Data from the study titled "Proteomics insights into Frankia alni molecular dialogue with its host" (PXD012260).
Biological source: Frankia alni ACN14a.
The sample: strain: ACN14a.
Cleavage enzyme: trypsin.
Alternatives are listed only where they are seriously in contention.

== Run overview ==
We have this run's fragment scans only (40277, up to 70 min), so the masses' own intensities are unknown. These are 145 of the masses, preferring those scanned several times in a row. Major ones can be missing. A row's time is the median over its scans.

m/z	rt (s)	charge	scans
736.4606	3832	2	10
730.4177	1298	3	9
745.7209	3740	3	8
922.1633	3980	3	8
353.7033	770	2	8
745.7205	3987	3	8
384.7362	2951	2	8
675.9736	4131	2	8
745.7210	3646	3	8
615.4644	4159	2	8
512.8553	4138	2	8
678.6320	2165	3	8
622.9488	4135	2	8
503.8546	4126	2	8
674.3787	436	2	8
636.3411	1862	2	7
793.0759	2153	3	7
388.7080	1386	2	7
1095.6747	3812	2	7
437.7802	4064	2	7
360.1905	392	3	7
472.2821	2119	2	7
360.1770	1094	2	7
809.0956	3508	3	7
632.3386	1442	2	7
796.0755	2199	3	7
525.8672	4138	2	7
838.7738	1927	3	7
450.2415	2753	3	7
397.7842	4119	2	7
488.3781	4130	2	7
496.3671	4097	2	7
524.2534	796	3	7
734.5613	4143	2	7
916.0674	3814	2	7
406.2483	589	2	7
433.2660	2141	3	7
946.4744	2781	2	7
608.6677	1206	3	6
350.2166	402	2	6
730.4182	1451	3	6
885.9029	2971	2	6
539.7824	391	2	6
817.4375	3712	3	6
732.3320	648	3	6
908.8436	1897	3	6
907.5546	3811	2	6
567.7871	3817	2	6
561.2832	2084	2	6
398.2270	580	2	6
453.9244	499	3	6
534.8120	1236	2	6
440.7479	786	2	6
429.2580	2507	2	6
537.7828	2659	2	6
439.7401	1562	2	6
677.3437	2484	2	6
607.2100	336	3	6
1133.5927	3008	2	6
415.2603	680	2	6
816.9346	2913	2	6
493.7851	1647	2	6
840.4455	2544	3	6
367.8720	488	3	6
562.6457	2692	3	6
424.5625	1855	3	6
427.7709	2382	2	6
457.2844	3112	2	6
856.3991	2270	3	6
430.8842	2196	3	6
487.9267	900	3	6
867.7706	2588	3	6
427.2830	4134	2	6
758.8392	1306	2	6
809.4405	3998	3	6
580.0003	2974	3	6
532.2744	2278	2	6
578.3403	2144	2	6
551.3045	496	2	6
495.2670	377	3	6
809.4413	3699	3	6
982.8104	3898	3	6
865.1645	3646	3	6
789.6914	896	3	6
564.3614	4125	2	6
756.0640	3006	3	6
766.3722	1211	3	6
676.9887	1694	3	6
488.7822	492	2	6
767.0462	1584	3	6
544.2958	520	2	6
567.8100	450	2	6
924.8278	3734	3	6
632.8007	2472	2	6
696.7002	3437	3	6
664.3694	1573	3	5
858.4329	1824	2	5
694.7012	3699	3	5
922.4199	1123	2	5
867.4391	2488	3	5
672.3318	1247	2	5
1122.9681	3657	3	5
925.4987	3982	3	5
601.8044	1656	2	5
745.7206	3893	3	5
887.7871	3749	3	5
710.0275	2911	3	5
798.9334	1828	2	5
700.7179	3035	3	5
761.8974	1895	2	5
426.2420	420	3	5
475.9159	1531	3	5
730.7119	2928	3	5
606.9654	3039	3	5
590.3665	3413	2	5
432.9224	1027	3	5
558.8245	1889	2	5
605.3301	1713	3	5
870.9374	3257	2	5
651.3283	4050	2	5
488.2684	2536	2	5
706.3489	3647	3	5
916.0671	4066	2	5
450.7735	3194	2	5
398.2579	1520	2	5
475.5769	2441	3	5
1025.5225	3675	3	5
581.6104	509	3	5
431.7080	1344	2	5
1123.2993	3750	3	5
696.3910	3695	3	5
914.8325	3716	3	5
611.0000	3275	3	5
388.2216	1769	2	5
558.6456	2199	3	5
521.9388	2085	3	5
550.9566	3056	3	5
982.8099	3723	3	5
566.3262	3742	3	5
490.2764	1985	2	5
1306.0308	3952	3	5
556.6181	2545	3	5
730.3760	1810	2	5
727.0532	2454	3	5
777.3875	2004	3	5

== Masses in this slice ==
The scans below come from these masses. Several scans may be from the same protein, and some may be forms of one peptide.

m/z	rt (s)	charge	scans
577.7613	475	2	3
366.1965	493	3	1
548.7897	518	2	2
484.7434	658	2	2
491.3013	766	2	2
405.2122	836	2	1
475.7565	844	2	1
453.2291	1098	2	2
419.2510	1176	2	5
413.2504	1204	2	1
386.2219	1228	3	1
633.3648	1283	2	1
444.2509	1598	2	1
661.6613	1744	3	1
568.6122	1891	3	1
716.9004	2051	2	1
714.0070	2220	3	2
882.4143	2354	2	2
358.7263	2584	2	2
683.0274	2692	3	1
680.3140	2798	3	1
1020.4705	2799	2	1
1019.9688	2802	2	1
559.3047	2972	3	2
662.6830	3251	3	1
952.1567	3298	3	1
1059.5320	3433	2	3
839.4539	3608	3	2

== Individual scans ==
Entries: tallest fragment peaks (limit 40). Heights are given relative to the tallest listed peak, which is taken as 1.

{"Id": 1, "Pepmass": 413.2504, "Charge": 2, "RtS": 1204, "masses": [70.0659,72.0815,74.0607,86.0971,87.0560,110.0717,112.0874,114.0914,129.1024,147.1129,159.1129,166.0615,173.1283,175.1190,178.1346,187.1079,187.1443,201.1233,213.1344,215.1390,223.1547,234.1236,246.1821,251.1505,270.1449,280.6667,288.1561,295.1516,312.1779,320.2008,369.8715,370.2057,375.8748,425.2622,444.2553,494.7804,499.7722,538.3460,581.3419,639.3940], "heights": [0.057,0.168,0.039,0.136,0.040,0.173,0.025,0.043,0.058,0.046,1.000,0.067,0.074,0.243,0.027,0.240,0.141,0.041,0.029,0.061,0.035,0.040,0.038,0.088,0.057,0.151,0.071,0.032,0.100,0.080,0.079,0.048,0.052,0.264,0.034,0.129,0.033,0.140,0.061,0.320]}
Rank 1: SVTLIHR, 99%
Source protein: Thioredoxin reductase (trxB, Q0RAP6)
Peak identities:
mz,ion
72.0815,immonium V
74.0607,immonium T
86.0971,immonium L/I
110.0717,immonium H
112.0874,immonium R-17
159.1129,a2
173.1283,int. VT-28
175.1190,y1
187.1079,b2
187.1443,int. TL-28
201.1233,int. VT
215.1390,int. TL
223.1547,int. IH-28
251.1505,int. IH
270.1449,b3-18
288.1561,b3
295.1516,y2-17
312.1779,y2
320.2008,y5^2
425.2622,y3
538.3460,y4
639.3940,y5

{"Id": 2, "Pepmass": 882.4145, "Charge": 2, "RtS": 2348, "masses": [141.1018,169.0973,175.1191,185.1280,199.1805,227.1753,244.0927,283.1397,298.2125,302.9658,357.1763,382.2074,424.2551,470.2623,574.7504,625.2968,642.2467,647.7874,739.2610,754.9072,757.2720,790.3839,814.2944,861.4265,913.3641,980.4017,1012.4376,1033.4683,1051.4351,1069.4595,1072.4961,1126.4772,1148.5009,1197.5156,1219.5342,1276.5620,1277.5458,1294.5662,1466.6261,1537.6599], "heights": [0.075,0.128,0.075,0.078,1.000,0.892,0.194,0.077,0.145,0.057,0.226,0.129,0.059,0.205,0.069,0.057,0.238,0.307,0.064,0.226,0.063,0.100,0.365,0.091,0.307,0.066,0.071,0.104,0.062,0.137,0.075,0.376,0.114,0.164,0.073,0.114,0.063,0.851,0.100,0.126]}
Rank 1: LLAGDPAGGVVGDHAGDDAG, 99%
Source protein: Thiamine-binding protein domain-containing protein (FRAAL5905, Q0RDD9)
Peak identities:
mz,ion
141.1018,int. PA-28
169.0973,int. PA
185.1280,int. LA
199.1805,a2
227.1753,b2
244.0927,y3-18
283.1397,int. PAGG
298.2125,b3
357.1763,int. LAGD
382.2074,int. PAGGV
470.2623,b5
642.2467,y7
647.7874,y15^2
739.2610,y8-18
757.2720,y8
814.2944,y9
913.3641,y10
1012.4376,y11
1051.4351,y12-18
1069.4595,y12
1126.4772,y13
1197.5156,y14
1276.5620,y15-18
1294.5662,y15
1466.6261,y17
1537.6599,y18

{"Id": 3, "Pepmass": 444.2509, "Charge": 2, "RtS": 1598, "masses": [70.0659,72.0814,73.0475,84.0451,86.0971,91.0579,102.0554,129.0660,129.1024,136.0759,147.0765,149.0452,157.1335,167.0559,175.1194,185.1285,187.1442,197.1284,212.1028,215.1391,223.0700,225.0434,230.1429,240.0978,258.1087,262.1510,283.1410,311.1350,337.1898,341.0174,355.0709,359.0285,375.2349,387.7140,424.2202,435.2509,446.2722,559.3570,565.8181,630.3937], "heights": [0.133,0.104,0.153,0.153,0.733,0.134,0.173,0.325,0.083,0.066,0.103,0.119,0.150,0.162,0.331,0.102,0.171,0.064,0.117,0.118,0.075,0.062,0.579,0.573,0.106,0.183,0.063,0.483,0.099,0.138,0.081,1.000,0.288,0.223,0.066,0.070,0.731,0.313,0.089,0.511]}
Rank 1: EQALALSR, 99%
Source protein: Metallo-phosphos-hydrolase (FRAAL2313, Q0RNC7)
Peak identities:
mz,ion
84.0451,immonium E-18
86.0971,immonium L/I
102.0554,a1
157.1335,int. AL-28
175.1194,y1
185.1285,int. AL
240.0978,b2-18
258.1087,b2
262.1510,y2
311.1350,b3-18
375.2349,y3
424.2202,b4-18
446.2722,y4
559.3570,y5
630.3937,y6

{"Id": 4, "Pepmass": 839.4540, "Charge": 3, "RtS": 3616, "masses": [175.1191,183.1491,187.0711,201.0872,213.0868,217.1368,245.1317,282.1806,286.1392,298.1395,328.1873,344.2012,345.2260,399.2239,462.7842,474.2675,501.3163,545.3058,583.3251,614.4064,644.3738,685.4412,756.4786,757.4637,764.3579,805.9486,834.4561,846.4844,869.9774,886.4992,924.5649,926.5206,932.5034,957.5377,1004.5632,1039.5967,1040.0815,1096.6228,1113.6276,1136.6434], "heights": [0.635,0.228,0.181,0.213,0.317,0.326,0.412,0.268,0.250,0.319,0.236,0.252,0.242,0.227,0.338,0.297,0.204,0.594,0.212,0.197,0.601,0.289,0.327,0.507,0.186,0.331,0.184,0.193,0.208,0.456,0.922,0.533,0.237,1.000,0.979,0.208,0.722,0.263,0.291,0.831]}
Rank 1: MLVAFSVTPIGTGEGVAELVAEAVR, 99%
Source protein: Thiamine-binding protein domain-containing protein (FRAAL5905, Q0RDD9)
Peak identities:
mz,ion
175.1191,y1
217.1368,a2
245.1317,b2
286.1392,int. EGV
344.2012,b3
345.2260,y3
474.2675,y4
545.3058,y5
644.3738,y6
757.4637,y7
834.4561,y17^2
886.4992,y8
957.5377,y9
1113.6276,y11

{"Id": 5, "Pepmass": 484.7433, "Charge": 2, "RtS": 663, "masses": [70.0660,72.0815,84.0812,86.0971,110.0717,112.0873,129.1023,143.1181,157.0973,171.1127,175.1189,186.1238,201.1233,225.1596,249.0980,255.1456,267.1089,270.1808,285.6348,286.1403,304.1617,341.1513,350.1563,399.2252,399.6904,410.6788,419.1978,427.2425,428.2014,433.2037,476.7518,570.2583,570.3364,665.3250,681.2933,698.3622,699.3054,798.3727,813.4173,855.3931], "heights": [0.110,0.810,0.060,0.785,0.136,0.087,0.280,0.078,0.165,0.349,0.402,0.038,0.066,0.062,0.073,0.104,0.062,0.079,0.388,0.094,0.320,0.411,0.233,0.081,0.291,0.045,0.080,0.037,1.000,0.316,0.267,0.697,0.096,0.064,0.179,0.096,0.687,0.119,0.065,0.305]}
Rank 1: LGVEHEER, 99%
Source protein: Thioredoxin reductase (trxB, Q0RAP6)
Peak identities:
mz,ion
72.0815,immonium V
86.0971,immonium L/I
110.0717,immonium H
112.0873,immonium R-17
129.1023,int. GV-28
143.1181,a2
157.0973,int. GV
171.1127,b2
175.1189,y1
249.0980,int. EH-18
267.1089,int. EH
270.1808,b3
285.6348,y4^2
286.1403,int. GVE
304.1617,y2
341.1513,y5-18^2
350.1563,y5^2
399.2252,b4
399.6904,y6^2
419.1978,y7-18^2
428.2014,y7^2
433.2037,y3
570.2583,y4
665.3250,b6
681.2933,y5-18
699.3054,y5
798.3727,y6
855.3931,y7

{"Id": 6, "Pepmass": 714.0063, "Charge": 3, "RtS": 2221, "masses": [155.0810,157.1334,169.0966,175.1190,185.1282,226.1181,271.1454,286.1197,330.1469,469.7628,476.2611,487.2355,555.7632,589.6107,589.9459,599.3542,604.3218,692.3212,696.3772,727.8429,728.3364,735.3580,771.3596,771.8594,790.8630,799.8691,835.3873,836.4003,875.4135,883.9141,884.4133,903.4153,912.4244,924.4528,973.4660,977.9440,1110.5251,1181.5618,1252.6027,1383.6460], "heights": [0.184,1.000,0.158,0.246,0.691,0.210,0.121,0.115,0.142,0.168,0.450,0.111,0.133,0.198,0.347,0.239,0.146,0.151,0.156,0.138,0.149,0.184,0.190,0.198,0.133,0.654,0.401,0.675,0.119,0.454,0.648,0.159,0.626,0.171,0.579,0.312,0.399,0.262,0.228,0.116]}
Rank 1: unknown

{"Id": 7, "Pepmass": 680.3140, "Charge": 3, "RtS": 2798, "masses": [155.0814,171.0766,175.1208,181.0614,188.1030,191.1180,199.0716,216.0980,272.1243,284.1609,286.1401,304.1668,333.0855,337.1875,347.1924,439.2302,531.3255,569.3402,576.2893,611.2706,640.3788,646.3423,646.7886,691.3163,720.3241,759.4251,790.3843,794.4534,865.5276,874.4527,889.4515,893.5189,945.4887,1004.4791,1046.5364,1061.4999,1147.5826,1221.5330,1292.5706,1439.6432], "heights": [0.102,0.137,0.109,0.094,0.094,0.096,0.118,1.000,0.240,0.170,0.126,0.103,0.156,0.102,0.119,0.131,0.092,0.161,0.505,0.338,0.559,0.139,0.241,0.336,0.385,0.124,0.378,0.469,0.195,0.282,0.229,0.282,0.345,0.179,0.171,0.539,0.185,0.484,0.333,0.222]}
Rank 1: TNLDGVFAC(cam)GDVVDHTYR, 99%
Source protein: Thioredoxin reductase (trxB, Q0RAP6)
Peak identities:
mz,ion
175.1208,y1
188.1030,a2
199.0716,b2-17
216.0980,b2
272.1243,int. DGV
286.1401,int. LDG
304.1668,int. GVF
333.0855,int. C(cam)GD
439.2302,y3
576.2893,y4
611.2706,y10^2
646.7886,y11^2
691.3163,y5
720.3241,y12^2
790.3843,y6
889.4515,y7
1004.4791,y8
1061.4999,y9
1221.5330,y10
1292.5706,y11
1439.6432,y12
Likely also present: LREAVAPGVTTADLDALAEK [z=3] - y3 347.1924, b5 569.3402, b6 640.3788, y6 646.3423, y7 759.4251, b8 794.4534, y8 874.4527, b9 893.5189, y9 945.4887, y10 1046.5364, y11 1147.5826

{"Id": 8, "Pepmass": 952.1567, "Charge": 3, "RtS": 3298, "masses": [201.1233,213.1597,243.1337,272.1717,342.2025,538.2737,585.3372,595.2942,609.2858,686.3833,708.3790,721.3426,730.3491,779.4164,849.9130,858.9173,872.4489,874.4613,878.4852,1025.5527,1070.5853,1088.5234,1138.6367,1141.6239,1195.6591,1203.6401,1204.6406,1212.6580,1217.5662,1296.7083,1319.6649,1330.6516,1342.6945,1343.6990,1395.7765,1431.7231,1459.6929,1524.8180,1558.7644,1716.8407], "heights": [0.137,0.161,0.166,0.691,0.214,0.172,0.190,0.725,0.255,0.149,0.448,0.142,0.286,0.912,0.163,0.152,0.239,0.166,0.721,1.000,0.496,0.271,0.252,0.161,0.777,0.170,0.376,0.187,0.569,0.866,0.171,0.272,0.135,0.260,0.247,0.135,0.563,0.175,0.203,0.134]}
Rank 1: LRDTVTGETDELEVTGLFVAIGHEPR, 99%
Source protein: Thioredoxin reductase (trxB, Q0RAP6)
Peak identities:
mz,ion
201.1233,int. TV
243.1337,int. EL
272.1717,y2
342.2025,int. LEV
538.2737,y4
585.3372,b5
595.2942,y5
609.2858,b11^2
686.3833,b6
708.3790,y6
721.3426,b13-18^2
730.3491,b13^2
779.4164,y7
849.9130,b16-18^2
858.9173,b16^2
872.4489,b8
878.4852,y8
1025.5527,y9
1088.5234,b10
1138.6367,y10
1195.6591,y11
1217.5662,b11
1296.7083,y12
1330.6516,b12
1395.7765,y13
1459.6929,b13
1524.8180,y14
1558.7644,b14
1716.8407,b16

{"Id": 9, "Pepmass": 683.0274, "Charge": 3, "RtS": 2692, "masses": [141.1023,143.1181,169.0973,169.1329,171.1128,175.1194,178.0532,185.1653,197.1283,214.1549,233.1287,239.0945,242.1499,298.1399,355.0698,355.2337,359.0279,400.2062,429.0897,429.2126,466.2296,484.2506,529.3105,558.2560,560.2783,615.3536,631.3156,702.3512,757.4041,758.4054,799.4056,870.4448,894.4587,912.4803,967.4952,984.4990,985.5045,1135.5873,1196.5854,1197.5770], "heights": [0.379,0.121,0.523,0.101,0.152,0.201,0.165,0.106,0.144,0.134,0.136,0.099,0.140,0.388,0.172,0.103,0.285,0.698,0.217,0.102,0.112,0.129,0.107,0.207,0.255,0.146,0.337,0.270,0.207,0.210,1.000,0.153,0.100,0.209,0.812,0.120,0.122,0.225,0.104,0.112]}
Rank 1: QILPYPAEPAPAPAAGAQER, 99%
Source protein: Metallo-phosphos-hydrolase (FRAAL2313, Q0RNC7)
Peak identities:
mz,ion
141.1023,int. PA-28
169.0973,int. PA
175.1194,y1
214.1549,a2
242.1499,b2
298.1399,int. PAE
355.2337,b3
400.2062,y8^2
429.2126,int. PYPA
466.2296,int. PAEPA
484.2506,y10^2
558.2560,int. PYPAE
560.2783,y5
615.3536,b5
631.3156,y6
702.3512,y7
799.4056,y8
870.4448,y9
912.4803,b8
967.4952,y10
1135.5873,y12

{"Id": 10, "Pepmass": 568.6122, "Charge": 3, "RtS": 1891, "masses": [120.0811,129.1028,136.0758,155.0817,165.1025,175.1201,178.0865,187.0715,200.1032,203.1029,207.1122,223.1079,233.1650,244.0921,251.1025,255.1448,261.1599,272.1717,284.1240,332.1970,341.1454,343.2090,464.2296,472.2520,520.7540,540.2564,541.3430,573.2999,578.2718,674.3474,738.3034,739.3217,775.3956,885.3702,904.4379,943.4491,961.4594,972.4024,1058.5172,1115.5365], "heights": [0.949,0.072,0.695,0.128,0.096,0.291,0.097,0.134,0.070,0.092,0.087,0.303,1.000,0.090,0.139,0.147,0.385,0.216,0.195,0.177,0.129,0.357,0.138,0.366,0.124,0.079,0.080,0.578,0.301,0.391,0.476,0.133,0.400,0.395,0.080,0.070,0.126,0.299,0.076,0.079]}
Rank 1: FIAAGEGPGETTTEAPR, 99%
Source protein: Thioredoxin reductase (trxB, Q0RAP6)
Peak identities:
mz,ion
120.0811,immonium F
155.0817,int. GP
175.1201,y1
187.0715,int. GE
200.1032,int. AAG
203.1029,int. TT
233.1650,a2
244.0921,int. GEG
255.1448,y2-17
261.1599,b2
272.1717,y2
284.1240,int. EGP
332.1970,b3
341.1454,int. GEGP
343.2090,y3
472.2520,y4
520.7540,y10-18^2
573.2999,y5
674.3474,y6
775.3956,y7
904.4379,y8
943.4491,y9-18
961.4594,y9
1058.5172,y10
1115.5365,y11
Likely also present: YSFC(cam)NGMTR [z=2] - b2 251.1025, y4 464.2296, y5 578.2718, y6 738.3034, y7 885.3702, y8 972.4024

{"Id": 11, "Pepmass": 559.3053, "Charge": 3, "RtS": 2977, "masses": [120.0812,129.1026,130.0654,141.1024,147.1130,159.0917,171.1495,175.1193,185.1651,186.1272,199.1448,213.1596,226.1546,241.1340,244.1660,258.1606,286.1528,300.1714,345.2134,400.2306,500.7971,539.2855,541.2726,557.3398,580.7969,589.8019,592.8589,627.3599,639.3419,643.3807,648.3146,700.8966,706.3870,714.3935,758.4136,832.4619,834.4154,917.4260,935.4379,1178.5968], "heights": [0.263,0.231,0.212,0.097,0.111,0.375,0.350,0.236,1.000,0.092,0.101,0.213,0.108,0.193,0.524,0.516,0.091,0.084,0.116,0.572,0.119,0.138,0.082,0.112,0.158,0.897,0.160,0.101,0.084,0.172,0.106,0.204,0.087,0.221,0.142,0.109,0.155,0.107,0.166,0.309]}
Rank 1: VIWVPGNHELWTPK, 99%
Source protein: Metallo-phosphos-hydrolase (FRAAL2313, Q0RNC7)
Peak identities:
mz,ion
129.1026,y1-18
147.1130,y1
159.0917,immonium W
185.1651,a2
213.1596,b2
226.1546,y2-18
244.1660,y2
258.1606,int. WV-28
286.1528,int. WV
300.1714,int. IW
345.2134,y3
541.2726,y9^2
580.7969,y10-18^2
589.8019,y10^2
639.3419,y11^2
648.3146,int. PGNHEL
1178.5968,y10
Likely also present: APLAGEPLTISNIPAGR [z=3] - y1 175.1193, y4 400.2306, b6 539.2855, y6 627.3599, y7 714.3935

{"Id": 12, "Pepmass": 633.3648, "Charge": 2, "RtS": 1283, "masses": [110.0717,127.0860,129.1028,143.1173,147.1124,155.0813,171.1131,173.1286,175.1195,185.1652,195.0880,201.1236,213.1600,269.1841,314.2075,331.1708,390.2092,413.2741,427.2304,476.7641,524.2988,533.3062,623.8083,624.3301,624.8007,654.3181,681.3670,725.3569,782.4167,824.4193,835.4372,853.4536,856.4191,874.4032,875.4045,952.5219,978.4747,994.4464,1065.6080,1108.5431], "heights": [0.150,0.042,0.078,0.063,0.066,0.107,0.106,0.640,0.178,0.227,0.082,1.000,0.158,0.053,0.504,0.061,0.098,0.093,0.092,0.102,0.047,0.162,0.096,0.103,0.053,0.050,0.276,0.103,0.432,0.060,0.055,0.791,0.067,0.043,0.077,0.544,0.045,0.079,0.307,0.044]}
Rank 1: TVIVATGSAYRK, 99%
Source protein: Thioredoxin reductase (trxB, Q0RAP6)
Peak identities:
mz,ion
129.1028,y1-18
143.1173,int. VA-28
147.1124,y1
171.1131,int. VA
173.1286,a2
185.1652,int. VI-28
201.1236,b2
213.1600,int. VI
314.2075,b3
413.2741,b4
427.2304,y8^2
476.7641,y9^2
524.2988,y10-18^2
533.3062,y10^2
681.3670,y6
782.4167,y7
835.4372,y8-18
853.4536,y8
952.5219,y9
1065.6080,y10

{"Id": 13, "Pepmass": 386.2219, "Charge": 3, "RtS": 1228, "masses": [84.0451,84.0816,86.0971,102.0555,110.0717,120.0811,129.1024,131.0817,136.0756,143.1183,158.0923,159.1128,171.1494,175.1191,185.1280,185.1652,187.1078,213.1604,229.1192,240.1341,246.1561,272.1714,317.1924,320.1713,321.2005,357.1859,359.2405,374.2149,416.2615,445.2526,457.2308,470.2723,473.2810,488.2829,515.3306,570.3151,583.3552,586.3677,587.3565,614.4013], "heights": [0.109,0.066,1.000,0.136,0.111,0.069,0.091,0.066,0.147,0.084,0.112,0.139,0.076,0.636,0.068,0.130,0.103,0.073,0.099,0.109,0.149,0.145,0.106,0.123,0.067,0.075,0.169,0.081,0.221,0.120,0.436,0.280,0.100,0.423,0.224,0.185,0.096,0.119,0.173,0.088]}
Rank 1: YRHLVEIAR, 90%
Source protein: Metallo-phosphos-hydrolase (FRAAL2313, Q0RNC7)
Peak identities:
mz,ion
84.0451,immonium E-18
86.0971,immonium L/I
102.0555,immonium E
110.0717,immonium H
136.0756,immonium Y
158.0923,y1-17
175.1191,y1
185.1280,int. IA
185.1652,int. LV-28
213.1604,int. LV
229.1192,b3^2
246.1561,y2
320.1713,b2
359.2405,y3
457.2308,b3
470.2723,y4-18
488.2829,y4
570.3151,b4
587.3565,y5

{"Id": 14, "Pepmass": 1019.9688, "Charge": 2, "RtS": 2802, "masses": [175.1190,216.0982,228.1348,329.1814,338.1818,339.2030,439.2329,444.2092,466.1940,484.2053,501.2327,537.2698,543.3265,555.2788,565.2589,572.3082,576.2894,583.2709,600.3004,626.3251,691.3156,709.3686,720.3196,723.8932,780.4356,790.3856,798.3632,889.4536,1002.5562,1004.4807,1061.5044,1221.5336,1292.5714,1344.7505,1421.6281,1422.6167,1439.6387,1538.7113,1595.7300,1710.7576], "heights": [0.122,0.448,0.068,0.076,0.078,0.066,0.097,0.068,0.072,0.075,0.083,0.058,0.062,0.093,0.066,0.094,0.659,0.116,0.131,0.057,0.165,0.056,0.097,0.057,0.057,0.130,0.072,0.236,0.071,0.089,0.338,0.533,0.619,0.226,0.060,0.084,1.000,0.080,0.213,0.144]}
Same neutral mass as scan 7, in a different charge state and at about the same time. Recurring here: scan 7's y6, y7, y8, y9, y10, y11, y12 and y12^2.
Rank 1: TNLDGVFAC(cam)GDVVDHTYR, 99%
Source protein: Thioredoxin reductase (trxB, Q0RAP6)
Peak identities:
mz,ion
175.1190,y1
216.0982,b2
228.1348,int. NL
329.1814,b3
338.1818,y2
439.2329,y3
444.2092,b4
484.2053,b5-17
501.2327,b5
572.3082,a6
576.2894,y4
583.2709,b6-17
600.3004,b6
691.3156,y5
720.3196,y12^2
790.3856,y6
798.3632,y14^2
889.4536,y7
1004.4807,y8
1061.5044,y9
1221.5336,y10
1292.5714,y11
1421.6281,y12-18
1422.6167,y12-17
1439.6387,y12
1538.7113,y13
1595.7300,y14
1710.7576,y15

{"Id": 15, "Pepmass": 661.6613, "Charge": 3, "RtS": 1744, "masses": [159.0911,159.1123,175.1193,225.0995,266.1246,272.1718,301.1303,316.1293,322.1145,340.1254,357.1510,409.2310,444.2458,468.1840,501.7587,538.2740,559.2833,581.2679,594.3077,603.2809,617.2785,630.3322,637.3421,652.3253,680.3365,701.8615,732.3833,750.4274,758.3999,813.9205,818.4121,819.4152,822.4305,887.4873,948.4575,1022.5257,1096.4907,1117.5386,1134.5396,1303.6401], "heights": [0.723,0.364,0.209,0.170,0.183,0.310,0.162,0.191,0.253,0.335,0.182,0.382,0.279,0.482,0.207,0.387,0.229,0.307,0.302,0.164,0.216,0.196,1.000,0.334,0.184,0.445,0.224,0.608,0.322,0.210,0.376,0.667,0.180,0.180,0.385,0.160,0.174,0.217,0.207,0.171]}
Rank 1: no confident match

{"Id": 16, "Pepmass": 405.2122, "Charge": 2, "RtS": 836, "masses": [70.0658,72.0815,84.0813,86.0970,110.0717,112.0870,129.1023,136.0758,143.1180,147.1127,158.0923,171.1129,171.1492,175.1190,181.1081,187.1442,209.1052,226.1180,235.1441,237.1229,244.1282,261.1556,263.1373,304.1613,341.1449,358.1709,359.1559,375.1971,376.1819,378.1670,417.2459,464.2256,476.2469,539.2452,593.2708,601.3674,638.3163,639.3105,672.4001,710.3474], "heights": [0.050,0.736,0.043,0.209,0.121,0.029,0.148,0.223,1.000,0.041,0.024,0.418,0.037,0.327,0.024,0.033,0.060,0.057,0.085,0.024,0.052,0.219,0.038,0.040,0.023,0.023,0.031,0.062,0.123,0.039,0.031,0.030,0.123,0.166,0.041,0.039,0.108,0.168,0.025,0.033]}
Rank 1: VAYTAER, 99%
Source protein: Metallo-phosphos-hydrolase (FRAAL2313, Q0RNC7)
Peak identities:
mz,ion
72.0815,immonium V
112.0870,immonium R-17
136.0758,immonium Y
143.1180,a2
158.0923,y1-17
171.1129,b2
175.1190,y1
304.1613,y2
358.1709,y3-17
375.1971,y3
476.2469,y4
639.3105,y5
710.3474,y6

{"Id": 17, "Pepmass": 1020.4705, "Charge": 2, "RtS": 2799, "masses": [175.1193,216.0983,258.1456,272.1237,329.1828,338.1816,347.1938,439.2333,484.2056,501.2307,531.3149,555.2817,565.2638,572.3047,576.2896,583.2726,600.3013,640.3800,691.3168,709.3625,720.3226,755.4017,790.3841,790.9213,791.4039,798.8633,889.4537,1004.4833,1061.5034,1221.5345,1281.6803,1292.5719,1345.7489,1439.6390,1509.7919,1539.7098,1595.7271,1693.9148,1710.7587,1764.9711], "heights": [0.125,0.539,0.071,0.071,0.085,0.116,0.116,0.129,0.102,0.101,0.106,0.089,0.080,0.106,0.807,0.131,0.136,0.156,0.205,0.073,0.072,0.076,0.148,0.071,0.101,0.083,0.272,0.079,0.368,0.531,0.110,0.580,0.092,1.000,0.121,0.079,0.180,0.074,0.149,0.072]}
Rank 1: TNLDGVFAC(cam)GDVVDHTYR at M+1, 99%
Source protein: Thioredoxin reductase (trxB, Q0RAP6)
Peak identities:
mz,ion
175.1193,y1
216.0983,b2
272.1237,int. DGV
329.1828,b3
338.1816,y2
439.2333,y3
484.2056,b5-17
501.2307,b5
572.3047,a6
576.2896,y4
583.2726,b6-17
600.3013,b6
691.3168,y5
720.3226,y12^2
790.3841,y6
889.4537,y7
1004.4833,y8
1061.5034,y9
1221.5345,y10
1292.5719,y11
1439.6390,y12
1595.7271,y14
1710.7587,y15

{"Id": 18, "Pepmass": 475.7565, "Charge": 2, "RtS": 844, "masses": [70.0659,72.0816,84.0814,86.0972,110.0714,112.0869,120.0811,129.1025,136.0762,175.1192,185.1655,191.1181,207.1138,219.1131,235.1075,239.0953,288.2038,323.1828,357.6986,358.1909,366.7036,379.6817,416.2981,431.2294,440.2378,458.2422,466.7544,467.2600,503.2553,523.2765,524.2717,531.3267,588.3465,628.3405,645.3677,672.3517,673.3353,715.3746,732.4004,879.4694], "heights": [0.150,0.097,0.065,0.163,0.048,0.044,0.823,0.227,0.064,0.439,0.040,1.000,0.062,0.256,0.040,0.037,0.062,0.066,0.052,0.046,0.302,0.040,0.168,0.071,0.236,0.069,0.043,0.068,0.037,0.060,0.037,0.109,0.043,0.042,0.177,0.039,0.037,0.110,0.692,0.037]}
Rank 1: AFSNDKIR, 99%
Source protein: Thioredoxin reductase (trxB, Q0RAP6)
Peak identities:
mz,ion
84.0814,immonium K-17
86.0972,immonium L/I
112.0869,immonium R-17
120.0811,immonium F
175.1192,y1
191.1181,a2
207.1138,int. FS-28
219.1131,b2
235.1075,int. FS
288.2038,y2
357.6986,y6-18^2
358.1909,y6-17^2
366.7036,y6^2
416.2981,y3
431.2294,y7-18^2
440.2378,y7^2
466.7544,prec-18^2
531.3267,y4
628.3405,y5-17
645.3677,y5
715.3746,y6-17
732.4004,y6
879.4694,y7

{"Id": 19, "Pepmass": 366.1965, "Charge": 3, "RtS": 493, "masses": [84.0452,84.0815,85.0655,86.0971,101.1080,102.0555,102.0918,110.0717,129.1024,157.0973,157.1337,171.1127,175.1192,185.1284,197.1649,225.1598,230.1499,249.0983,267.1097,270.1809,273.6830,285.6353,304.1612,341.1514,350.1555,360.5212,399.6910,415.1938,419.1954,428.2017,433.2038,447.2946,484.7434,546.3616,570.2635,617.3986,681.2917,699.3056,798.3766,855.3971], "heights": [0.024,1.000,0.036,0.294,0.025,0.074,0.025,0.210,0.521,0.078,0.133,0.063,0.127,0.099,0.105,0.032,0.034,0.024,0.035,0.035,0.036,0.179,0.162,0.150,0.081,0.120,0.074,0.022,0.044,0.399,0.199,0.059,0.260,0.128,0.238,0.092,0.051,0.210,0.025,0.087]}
Against scan 5, this peptide measures about 128.10 Da heavier. The peaks in common include scan 5's y4, y4^2, y5, y5^2, y6, y6^2, y7 and y7^2.
Rank 1: KLGVEHEER, 99%
Source protein: Thioredoxin reductase (trxB, Q0RAP6)
Peak identities:
mz,ion
84.0452,immonium E-18
84.0815,immonium K-17
86.0971,immonium L/I
101.1080,a1
102.0555,immonium E
110.0717,immonium H
129.1024,int. GV-28
157.0973,int. GV
171.1127,int. LG
175.1192,y1
225.1598,b2-17
249.0983,int. EH-18
267.1097,int. EH
270.1809,int. LGV
285.6353,y4^2
304.1612,y2
341.1514,y5-18^2
350.1555,y5^2
360.5212,prec-17^3
399.6910,y6^2
415.1938,y3-18
419.1954,y7-18^2
428.2017,y7^2
433.2038,y3
484.7434,y8^2
570.2635,y4
681.2917,y5-18
699.3056,y5
798.3766,y6
855.3971,y7

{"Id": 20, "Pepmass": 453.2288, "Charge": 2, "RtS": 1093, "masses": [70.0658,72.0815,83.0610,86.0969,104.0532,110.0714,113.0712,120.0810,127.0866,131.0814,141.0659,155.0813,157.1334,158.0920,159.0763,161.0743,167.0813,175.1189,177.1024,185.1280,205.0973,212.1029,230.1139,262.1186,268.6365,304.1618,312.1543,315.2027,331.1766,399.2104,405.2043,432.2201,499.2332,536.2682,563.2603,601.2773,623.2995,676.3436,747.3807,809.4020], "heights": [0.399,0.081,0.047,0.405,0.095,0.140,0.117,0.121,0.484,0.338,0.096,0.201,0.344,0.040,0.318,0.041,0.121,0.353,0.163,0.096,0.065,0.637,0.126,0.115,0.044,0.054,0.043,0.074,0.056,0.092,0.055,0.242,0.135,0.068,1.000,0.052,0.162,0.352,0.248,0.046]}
Rank 1: ASAIMQER, 99%
Source protein: Thioredoxin reductase (trxB, Q0RAP6)
Peak identities:
mz,ion
86.0969,immonium L/I
104.0532,immonium M
131.0814,a2
141.0659,b2-18
157.1334,int. AI-28
158.0920,y1-17
159.0763,b2
175.1189,y1
185.1280,int. AI
212.1029,b3-18
230.1139,b3
304.1618,y2
432.2201,y3
563.2603,y4
676.3436,y5
747.3807,y6

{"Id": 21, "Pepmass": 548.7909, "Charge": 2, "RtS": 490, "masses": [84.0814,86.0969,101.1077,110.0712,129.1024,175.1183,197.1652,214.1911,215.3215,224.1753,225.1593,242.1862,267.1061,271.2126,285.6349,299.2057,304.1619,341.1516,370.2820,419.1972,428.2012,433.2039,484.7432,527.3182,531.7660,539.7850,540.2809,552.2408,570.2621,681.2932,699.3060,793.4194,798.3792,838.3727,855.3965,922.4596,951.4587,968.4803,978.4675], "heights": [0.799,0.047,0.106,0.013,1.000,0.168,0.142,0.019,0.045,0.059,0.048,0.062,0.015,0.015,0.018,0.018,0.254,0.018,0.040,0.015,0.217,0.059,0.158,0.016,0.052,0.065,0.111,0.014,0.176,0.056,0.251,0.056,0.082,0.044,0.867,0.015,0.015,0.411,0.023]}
Same neutral mass as scan 19, in a different charge state and at about the same time. Shared peaks include scan 19's y3, y4, y4^2, y5, y6, y7, y7^2 and y8^2.
Rank 1: KLGVEHEER, 99%
Source protein: Thioredoxin reductase (trxB, Q0RAP6)
Peak identities:
mz,ion
84.0814,immonium K-17
86.0969,immonium L/I
101.1077,a1
110.0712,immonium H
175.1183,y1
214.1911,a2
224.1753,b2-18
225.1593,b2-17
242.1862,b2
267.1061,int. EH
271.2126,a3
285.6349,y4^2
299.2057,b3
304.1619,y2
341.1516,y5-18^2
419.1972,y7-18^2
428.2012,y7^2
433.2039,y3
484.7432,y8^2
527.3182,b5
539.7850,prec-18^2
540.2809,prec-17^2
570.2621,y4
681.2932,y5-18
699.3060,y5
793.4194,b7
798.3792,y6
838.3727,y7-17
855.3965,y7
922.4596,b8
951.4587,y8-17
968.4803,y8

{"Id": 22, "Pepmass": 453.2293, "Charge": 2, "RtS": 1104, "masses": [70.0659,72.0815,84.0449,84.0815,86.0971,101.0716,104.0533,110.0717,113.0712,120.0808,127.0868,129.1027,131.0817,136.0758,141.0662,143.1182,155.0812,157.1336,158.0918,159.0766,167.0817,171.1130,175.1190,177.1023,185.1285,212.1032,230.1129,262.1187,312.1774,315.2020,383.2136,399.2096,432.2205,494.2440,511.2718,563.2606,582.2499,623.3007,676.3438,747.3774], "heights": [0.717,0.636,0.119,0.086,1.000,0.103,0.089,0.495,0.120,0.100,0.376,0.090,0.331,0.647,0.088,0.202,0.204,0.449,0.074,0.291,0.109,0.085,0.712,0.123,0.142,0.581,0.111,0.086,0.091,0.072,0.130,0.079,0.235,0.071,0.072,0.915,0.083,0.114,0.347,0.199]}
The same precursor as scan 20 and at about the same time. Shared peaks include scan 20's b2, b3, y1, y3, y4, y5 and y6.
Rank 1: ASAIMQER, 99%
Source protein: Thioredoxin reductase (trxB, Q0RAP6)
Peak identities:
mz,ion
84.0449,immonium E-18
86.0971,immonium L/I
101.0716,immonium Q
104.0533,immonium M
131.0817,a2
141.0662,b2-18
157.1336,int. AI-28
158.0918,y1-17
159.0766,b2
175.1190,y1
185.1285,int. AI
212.1032,b3-18
230.1129,b3
432.2205,y3
563.2606,y4
676.3438,y5
747.3774,y6

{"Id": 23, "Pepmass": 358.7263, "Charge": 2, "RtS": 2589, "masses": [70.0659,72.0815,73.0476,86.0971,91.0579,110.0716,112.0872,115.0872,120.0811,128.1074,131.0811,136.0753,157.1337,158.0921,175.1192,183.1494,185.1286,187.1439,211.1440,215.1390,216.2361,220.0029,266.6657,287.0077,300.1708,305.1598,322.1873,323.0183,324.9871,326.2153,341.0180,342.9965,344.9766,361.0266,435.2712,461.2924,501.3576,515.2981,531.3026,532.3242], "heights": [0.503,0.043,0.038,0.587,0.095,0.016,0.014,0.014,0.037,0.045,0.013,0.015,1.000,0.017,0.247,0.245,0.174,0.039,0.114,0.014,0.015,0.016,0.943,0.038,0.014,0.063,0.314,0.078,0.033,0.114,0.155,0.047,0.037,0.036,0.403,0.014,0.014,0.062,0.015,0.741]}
Rank 1: not identified

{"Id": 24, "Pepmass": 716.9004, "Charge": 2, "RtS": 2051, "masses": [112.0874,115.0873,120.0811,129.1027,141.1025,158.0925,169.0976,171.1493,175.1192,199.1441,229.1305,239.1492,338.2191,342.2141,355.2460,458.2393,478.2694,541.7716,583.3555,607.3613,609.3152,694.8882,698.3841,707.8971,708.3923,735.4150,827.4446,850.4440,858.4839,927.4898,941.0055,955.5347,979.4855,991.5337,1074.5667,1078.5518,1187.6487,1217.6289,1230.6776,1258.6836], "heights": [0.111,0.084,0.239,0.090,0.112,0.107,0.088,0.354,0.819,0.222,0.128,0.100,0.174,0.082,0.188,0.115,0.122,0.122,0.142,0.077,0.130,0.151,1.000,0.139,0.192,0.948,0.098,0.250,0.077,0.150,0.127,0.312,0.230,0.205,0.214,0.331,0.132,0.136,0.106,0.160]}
Rank 1: VVRVEDQTFLAR, 99%
Source protein: Thioredoxin reductase (trxB, Q0RAP6)
Peak identities:
mz,ion
112.0874,immonium R-17
120.0811,immonium F
158.0925,y1-17
171.1493,a2
175.1192,y1
199.1441,b2
229.1305,y2-17
338.2191,b3-17
342.2141,y3-17
355.2460,b3
583.3555,b5
607.3613,y5
609.3152,y10-17^2
698.3841,b6
707.8971,prec-18^2
708.3923,prec-17^2
735.4150,y6
850.4440,y7
927.4898,b8
979.4855,y8
1074.5667,b9
1078.5518,y9
1187.6487,b10
1217.6289,y10-17
1230.6776,a11
1258.6836,b11

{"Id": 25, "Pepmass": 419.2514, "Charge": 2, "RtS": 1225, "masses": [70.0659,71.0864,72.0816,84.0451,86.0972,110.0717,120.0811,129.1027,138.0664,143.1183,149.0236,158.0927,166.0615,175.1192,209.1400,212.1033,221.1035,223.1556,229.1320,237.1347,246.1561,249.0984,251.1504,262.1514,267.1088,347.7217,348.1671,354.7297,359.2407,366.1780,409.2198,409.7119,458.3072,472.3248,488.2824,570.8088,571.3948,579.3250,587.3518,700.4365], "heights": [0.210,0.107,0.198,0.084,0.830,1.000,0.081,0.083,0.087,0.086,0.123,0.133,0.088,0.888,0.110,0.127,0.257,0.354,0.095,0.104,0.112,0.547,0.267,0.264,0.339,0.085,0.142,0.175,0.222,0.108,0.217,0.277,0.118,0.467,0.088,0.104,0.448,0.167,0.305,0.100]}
Rank 1: EHVLLAR, 90%
Source protein: Elongation factor Tu (tuf, Q0RRS3)
Peak identities:
mz,ion
72.0816,immonium V
84.0451,immonium E-18
86.0972,immonium L/I
110.0717,immonium H
158.0927,y1-17
175.1192,y1
209.1400,int. HV-28
229.1320,y2-17
237.1347,int. HV
246.1561,y2
249.0984,b2-18
267.1088,b2
348.1671,b3-18
354.7297,y6^2
359.2407,y3
366.1780,b3
472.3248,y4
571.3948,y5

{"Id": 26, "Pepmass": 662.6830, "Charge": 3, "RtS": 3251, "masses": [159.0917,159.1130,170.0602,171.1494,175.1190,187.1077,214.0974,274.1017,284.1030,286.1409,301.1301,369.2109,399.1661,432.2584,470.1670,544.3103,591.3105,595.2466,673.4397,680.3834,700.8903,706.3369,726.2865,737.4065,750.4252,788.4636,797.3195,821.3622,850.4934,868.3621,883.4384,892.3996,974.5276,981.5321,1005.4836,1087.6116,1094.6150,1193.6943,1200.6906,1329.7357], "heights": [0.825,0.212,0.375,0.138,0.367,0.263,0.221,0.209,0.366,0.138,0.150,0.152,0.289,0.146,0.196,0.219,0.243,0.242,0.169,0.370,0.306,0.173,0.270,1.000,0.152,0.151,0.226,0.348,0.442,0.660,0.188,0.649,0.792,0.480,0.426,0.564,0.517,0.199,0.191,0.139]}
Rank 1: WNADVAEILGEDKLTGVR, 99%
Source protein: Thioredoxin reductase (trxB, Q0RAP6)
Peak identities:
mz,ion
159.0917,immonium W
175.1190,y1
284.1030,b2-17
286.1409,int. ADV
301.1301,b2
432.2584,y4
470.1670,b4-17
544.3103,y10^2
673.4397,y6
700.8903,y13^2
750.4252,y14^2
788.4636,y7
974.5276,y9
1087.6116,y10
1200.6906,y11
1329.7357,y12

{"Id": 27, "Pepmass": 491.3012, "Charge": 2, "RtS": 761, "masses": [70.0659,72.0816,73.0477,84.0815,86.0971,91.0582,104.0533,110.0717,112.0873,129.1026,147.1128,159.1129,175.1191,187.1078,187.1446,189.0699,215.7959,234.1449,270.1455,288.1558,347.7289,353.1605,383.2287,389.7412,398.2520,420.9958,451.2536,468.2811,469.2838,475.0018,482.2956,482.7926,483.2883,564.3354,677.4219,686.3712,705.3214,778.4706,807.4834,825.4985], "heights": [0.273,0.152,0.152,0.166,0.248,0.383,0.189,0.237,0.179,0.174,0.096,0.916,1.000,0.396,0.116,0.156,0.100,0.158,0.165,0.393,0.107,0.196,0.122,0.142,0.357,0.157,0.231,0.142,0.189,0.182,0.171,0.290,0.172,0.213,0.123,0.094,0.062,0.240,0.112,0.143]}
Against scan 1, the neutral mass is about 156.10 Da heavier. Recurring here: scan 1's b2, b3 and y1. Moved by the same mass, divided by the ion's charge: scan 1's y2 to 468.2811 (y3 here), y5^2 to 398.2520 (y6^2 here).
Rank 1: SVTLIHRR, 99%
Source protein: Thioredoxin reductase (trxB, Q0RAP6)
Peak identities:
mz,ion
72.0816,immonium V
86.0971,immonium L/I
110.0717,immonium H
112.0873,immonium R-17
159.1129,a2
175.1191,y1
187.1078,b2
270.1455,b3-18
288.1558,b3
347.7289,y5^2
383.2287,b4-18
389.7412,y6-17^2
398.2520,y6^2
451.2536,y3-17
468.2811,y3
482.2956,prec-18^2
482.7926,prec-17^2
564.3354,y4-17
677.4219,y5-17
778.4706,y6-17
807.4834,b7

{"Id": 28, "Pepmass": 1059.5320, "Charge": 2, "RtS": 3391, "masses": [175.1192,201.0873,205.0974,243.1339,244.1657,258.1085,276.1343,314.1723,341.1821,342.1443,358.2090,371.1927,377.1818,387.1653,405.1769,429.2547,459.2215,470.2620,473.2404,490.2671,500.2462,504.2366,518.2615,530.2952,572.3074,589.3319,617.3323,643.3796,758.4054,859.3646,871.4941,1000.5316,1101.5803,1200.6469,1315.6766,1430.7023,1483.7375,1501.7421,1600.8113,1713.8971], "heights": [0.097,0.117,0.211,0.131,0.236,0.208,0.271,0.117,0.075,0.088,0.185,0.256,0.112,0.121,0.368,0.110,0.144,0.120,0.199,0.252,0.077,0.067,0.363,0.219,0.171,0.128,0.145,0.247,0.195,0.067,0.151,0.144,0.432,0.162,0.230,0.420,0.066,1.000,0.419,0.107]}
Rank 1: FGAELVADDVTELDLTANPK, 99%
Source protein: Thioredoxin reductase (trxB, Q0RAP6)
Peak identities:
mz,ion
201.0873,int. AE
205.0974,b2
243.1339,int. EL
244.1657,y2
258.1085,int. GAE
276.1343,b3
314.1723,int. AEL
341.1821,y3-17
358.2090,y3
371.1927,int. GAEL
377.1818,a4
387.1653,b4-18
405.1769,b4
490.2671,a5
500.2462,b5-18
518.2615,b5
530.2952,y5
589.3319,a6
617.3323,b6
643.3796,y6
758.4054,y7
871.4941,y8
1000.5316,y9
1101.5803,y10
1200.6469,y11
1315.6766,y12
1430.7023,y13
1483.7375,y14-18
1501.7421,y14
1600.8113,y15
1713.8971,y16

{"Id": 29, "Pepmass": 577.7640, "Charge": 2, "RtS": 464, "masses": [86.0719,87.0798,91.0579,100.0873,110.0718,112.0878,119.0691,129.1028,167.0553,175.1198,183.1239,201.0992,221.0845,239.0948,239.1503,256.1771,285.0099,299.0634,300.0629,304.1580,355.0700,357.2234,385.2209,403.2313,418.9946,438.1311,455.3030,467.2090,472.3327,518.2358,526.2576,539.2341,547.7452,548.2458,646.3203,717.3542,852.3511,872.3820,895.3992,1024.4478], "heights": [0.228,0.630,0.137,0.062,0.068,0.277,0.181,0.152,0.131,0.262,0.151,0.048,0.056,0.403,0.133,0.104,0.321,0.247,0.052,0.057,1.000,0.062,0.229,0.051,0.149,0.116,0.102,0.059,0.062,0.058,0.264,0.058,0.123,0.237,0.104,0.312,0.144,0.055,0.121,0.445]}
Rank 1: no reliable match

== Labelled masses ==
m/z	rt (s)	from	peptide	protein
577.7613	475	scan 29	no label	-
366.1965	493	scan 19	KLGVEHEER	trxB
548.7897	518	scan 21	KLGVEHEER	trxB
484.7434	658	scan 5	LGVEHEER	trxB
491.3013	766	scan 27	SVTLIHRR	trxB
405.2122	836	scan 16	VAYTAER	Metallo-phosphos-hydrolase (Q0RNC7)
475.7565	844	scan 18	AFSNDKIR	trxB
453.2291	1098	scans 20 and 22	ASAIMQER	trxB
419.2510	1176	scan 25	EHVLLAR	tuf
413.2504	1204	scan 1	SVTLIHR	trxB
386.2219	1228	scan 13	YRHLVEIAR	Metallo-phosphos-hydrolase (Q0RNC7)
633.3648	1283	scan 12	TVIVATGSAYRK	trxB
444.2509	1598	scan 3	EQALALSR	Metallo-phosphos-hydrolase (Q0RNC7)
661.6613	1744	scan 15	no label	-
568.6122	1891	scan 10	FIAAGEGPGETTTEAPR	trxB
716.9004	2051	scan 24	VVRVEDQTFLAR	trxB
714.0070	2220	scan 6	no label	-
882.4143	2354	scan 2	LLAGDPAGGVVGDHAGDDAG	Thiamine-binding protein domain-containing protein (Q0RDD9)
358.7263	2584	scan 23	no label	-
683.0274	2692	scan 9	QILPYPAEPAPAPAAGAQER	Metallo-phosphos-hydrolase (Q0RNC7)
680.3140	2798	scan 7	TNLDGVFAC(cam)GDVVDHTYR	trxB
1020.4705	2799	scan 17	TNLDGVFAC(cam)GDVVDHTYR at M+1	trxB
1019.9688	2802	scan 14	TNLDGVFAC(cam)GDVVDHTYR	trxB
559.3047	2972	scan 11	VIWVPGNHELWTPK	Metallo-phosphos-hydrolase (Q0RNC7)
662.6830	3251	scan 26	WNADVAEILGEDKLTGVR	trxB
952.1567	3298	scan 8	LRDTVTGETDELEVTGLFVAIGHEPR	trxB
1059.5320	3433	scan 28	FGAELVADDVTELDLTANPK	trxB
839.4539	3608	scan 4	MLVAFSVTPIGTGEGVAELVAEAVR	Thiamine-binding protein domain-containing protein (Q0RDD9)

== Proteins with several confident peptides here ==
- Scans 1, 5, 7, 8, 10, 12, 14, 17, 18, 19, 20, 21, 22, 24, 26, 27 and 28: 13 peptides of Thioredoxin reductase (trxB, Q0RAP6). These scans cover residues 72-123, 167-174, 179-194, 197-240, 265-282 and 301-317 of its 326 residues.
- Scans 2 and 4: 2 peptides of Thiamine-binding protein domain-containing protein (FRAAL5905, Q0RDD9). These scans cover residues 1-25 and 94-113 of its 113 residues.
- Scans 3, 9, 11, 13 and 16: 5 peptides of Metallo-phosphos-hydrolase (FRAAL2313, Q0RNC7). These scans cover residues 66-79, 91-99, 142-149, 177-183 and 279-298 of its 307 residues.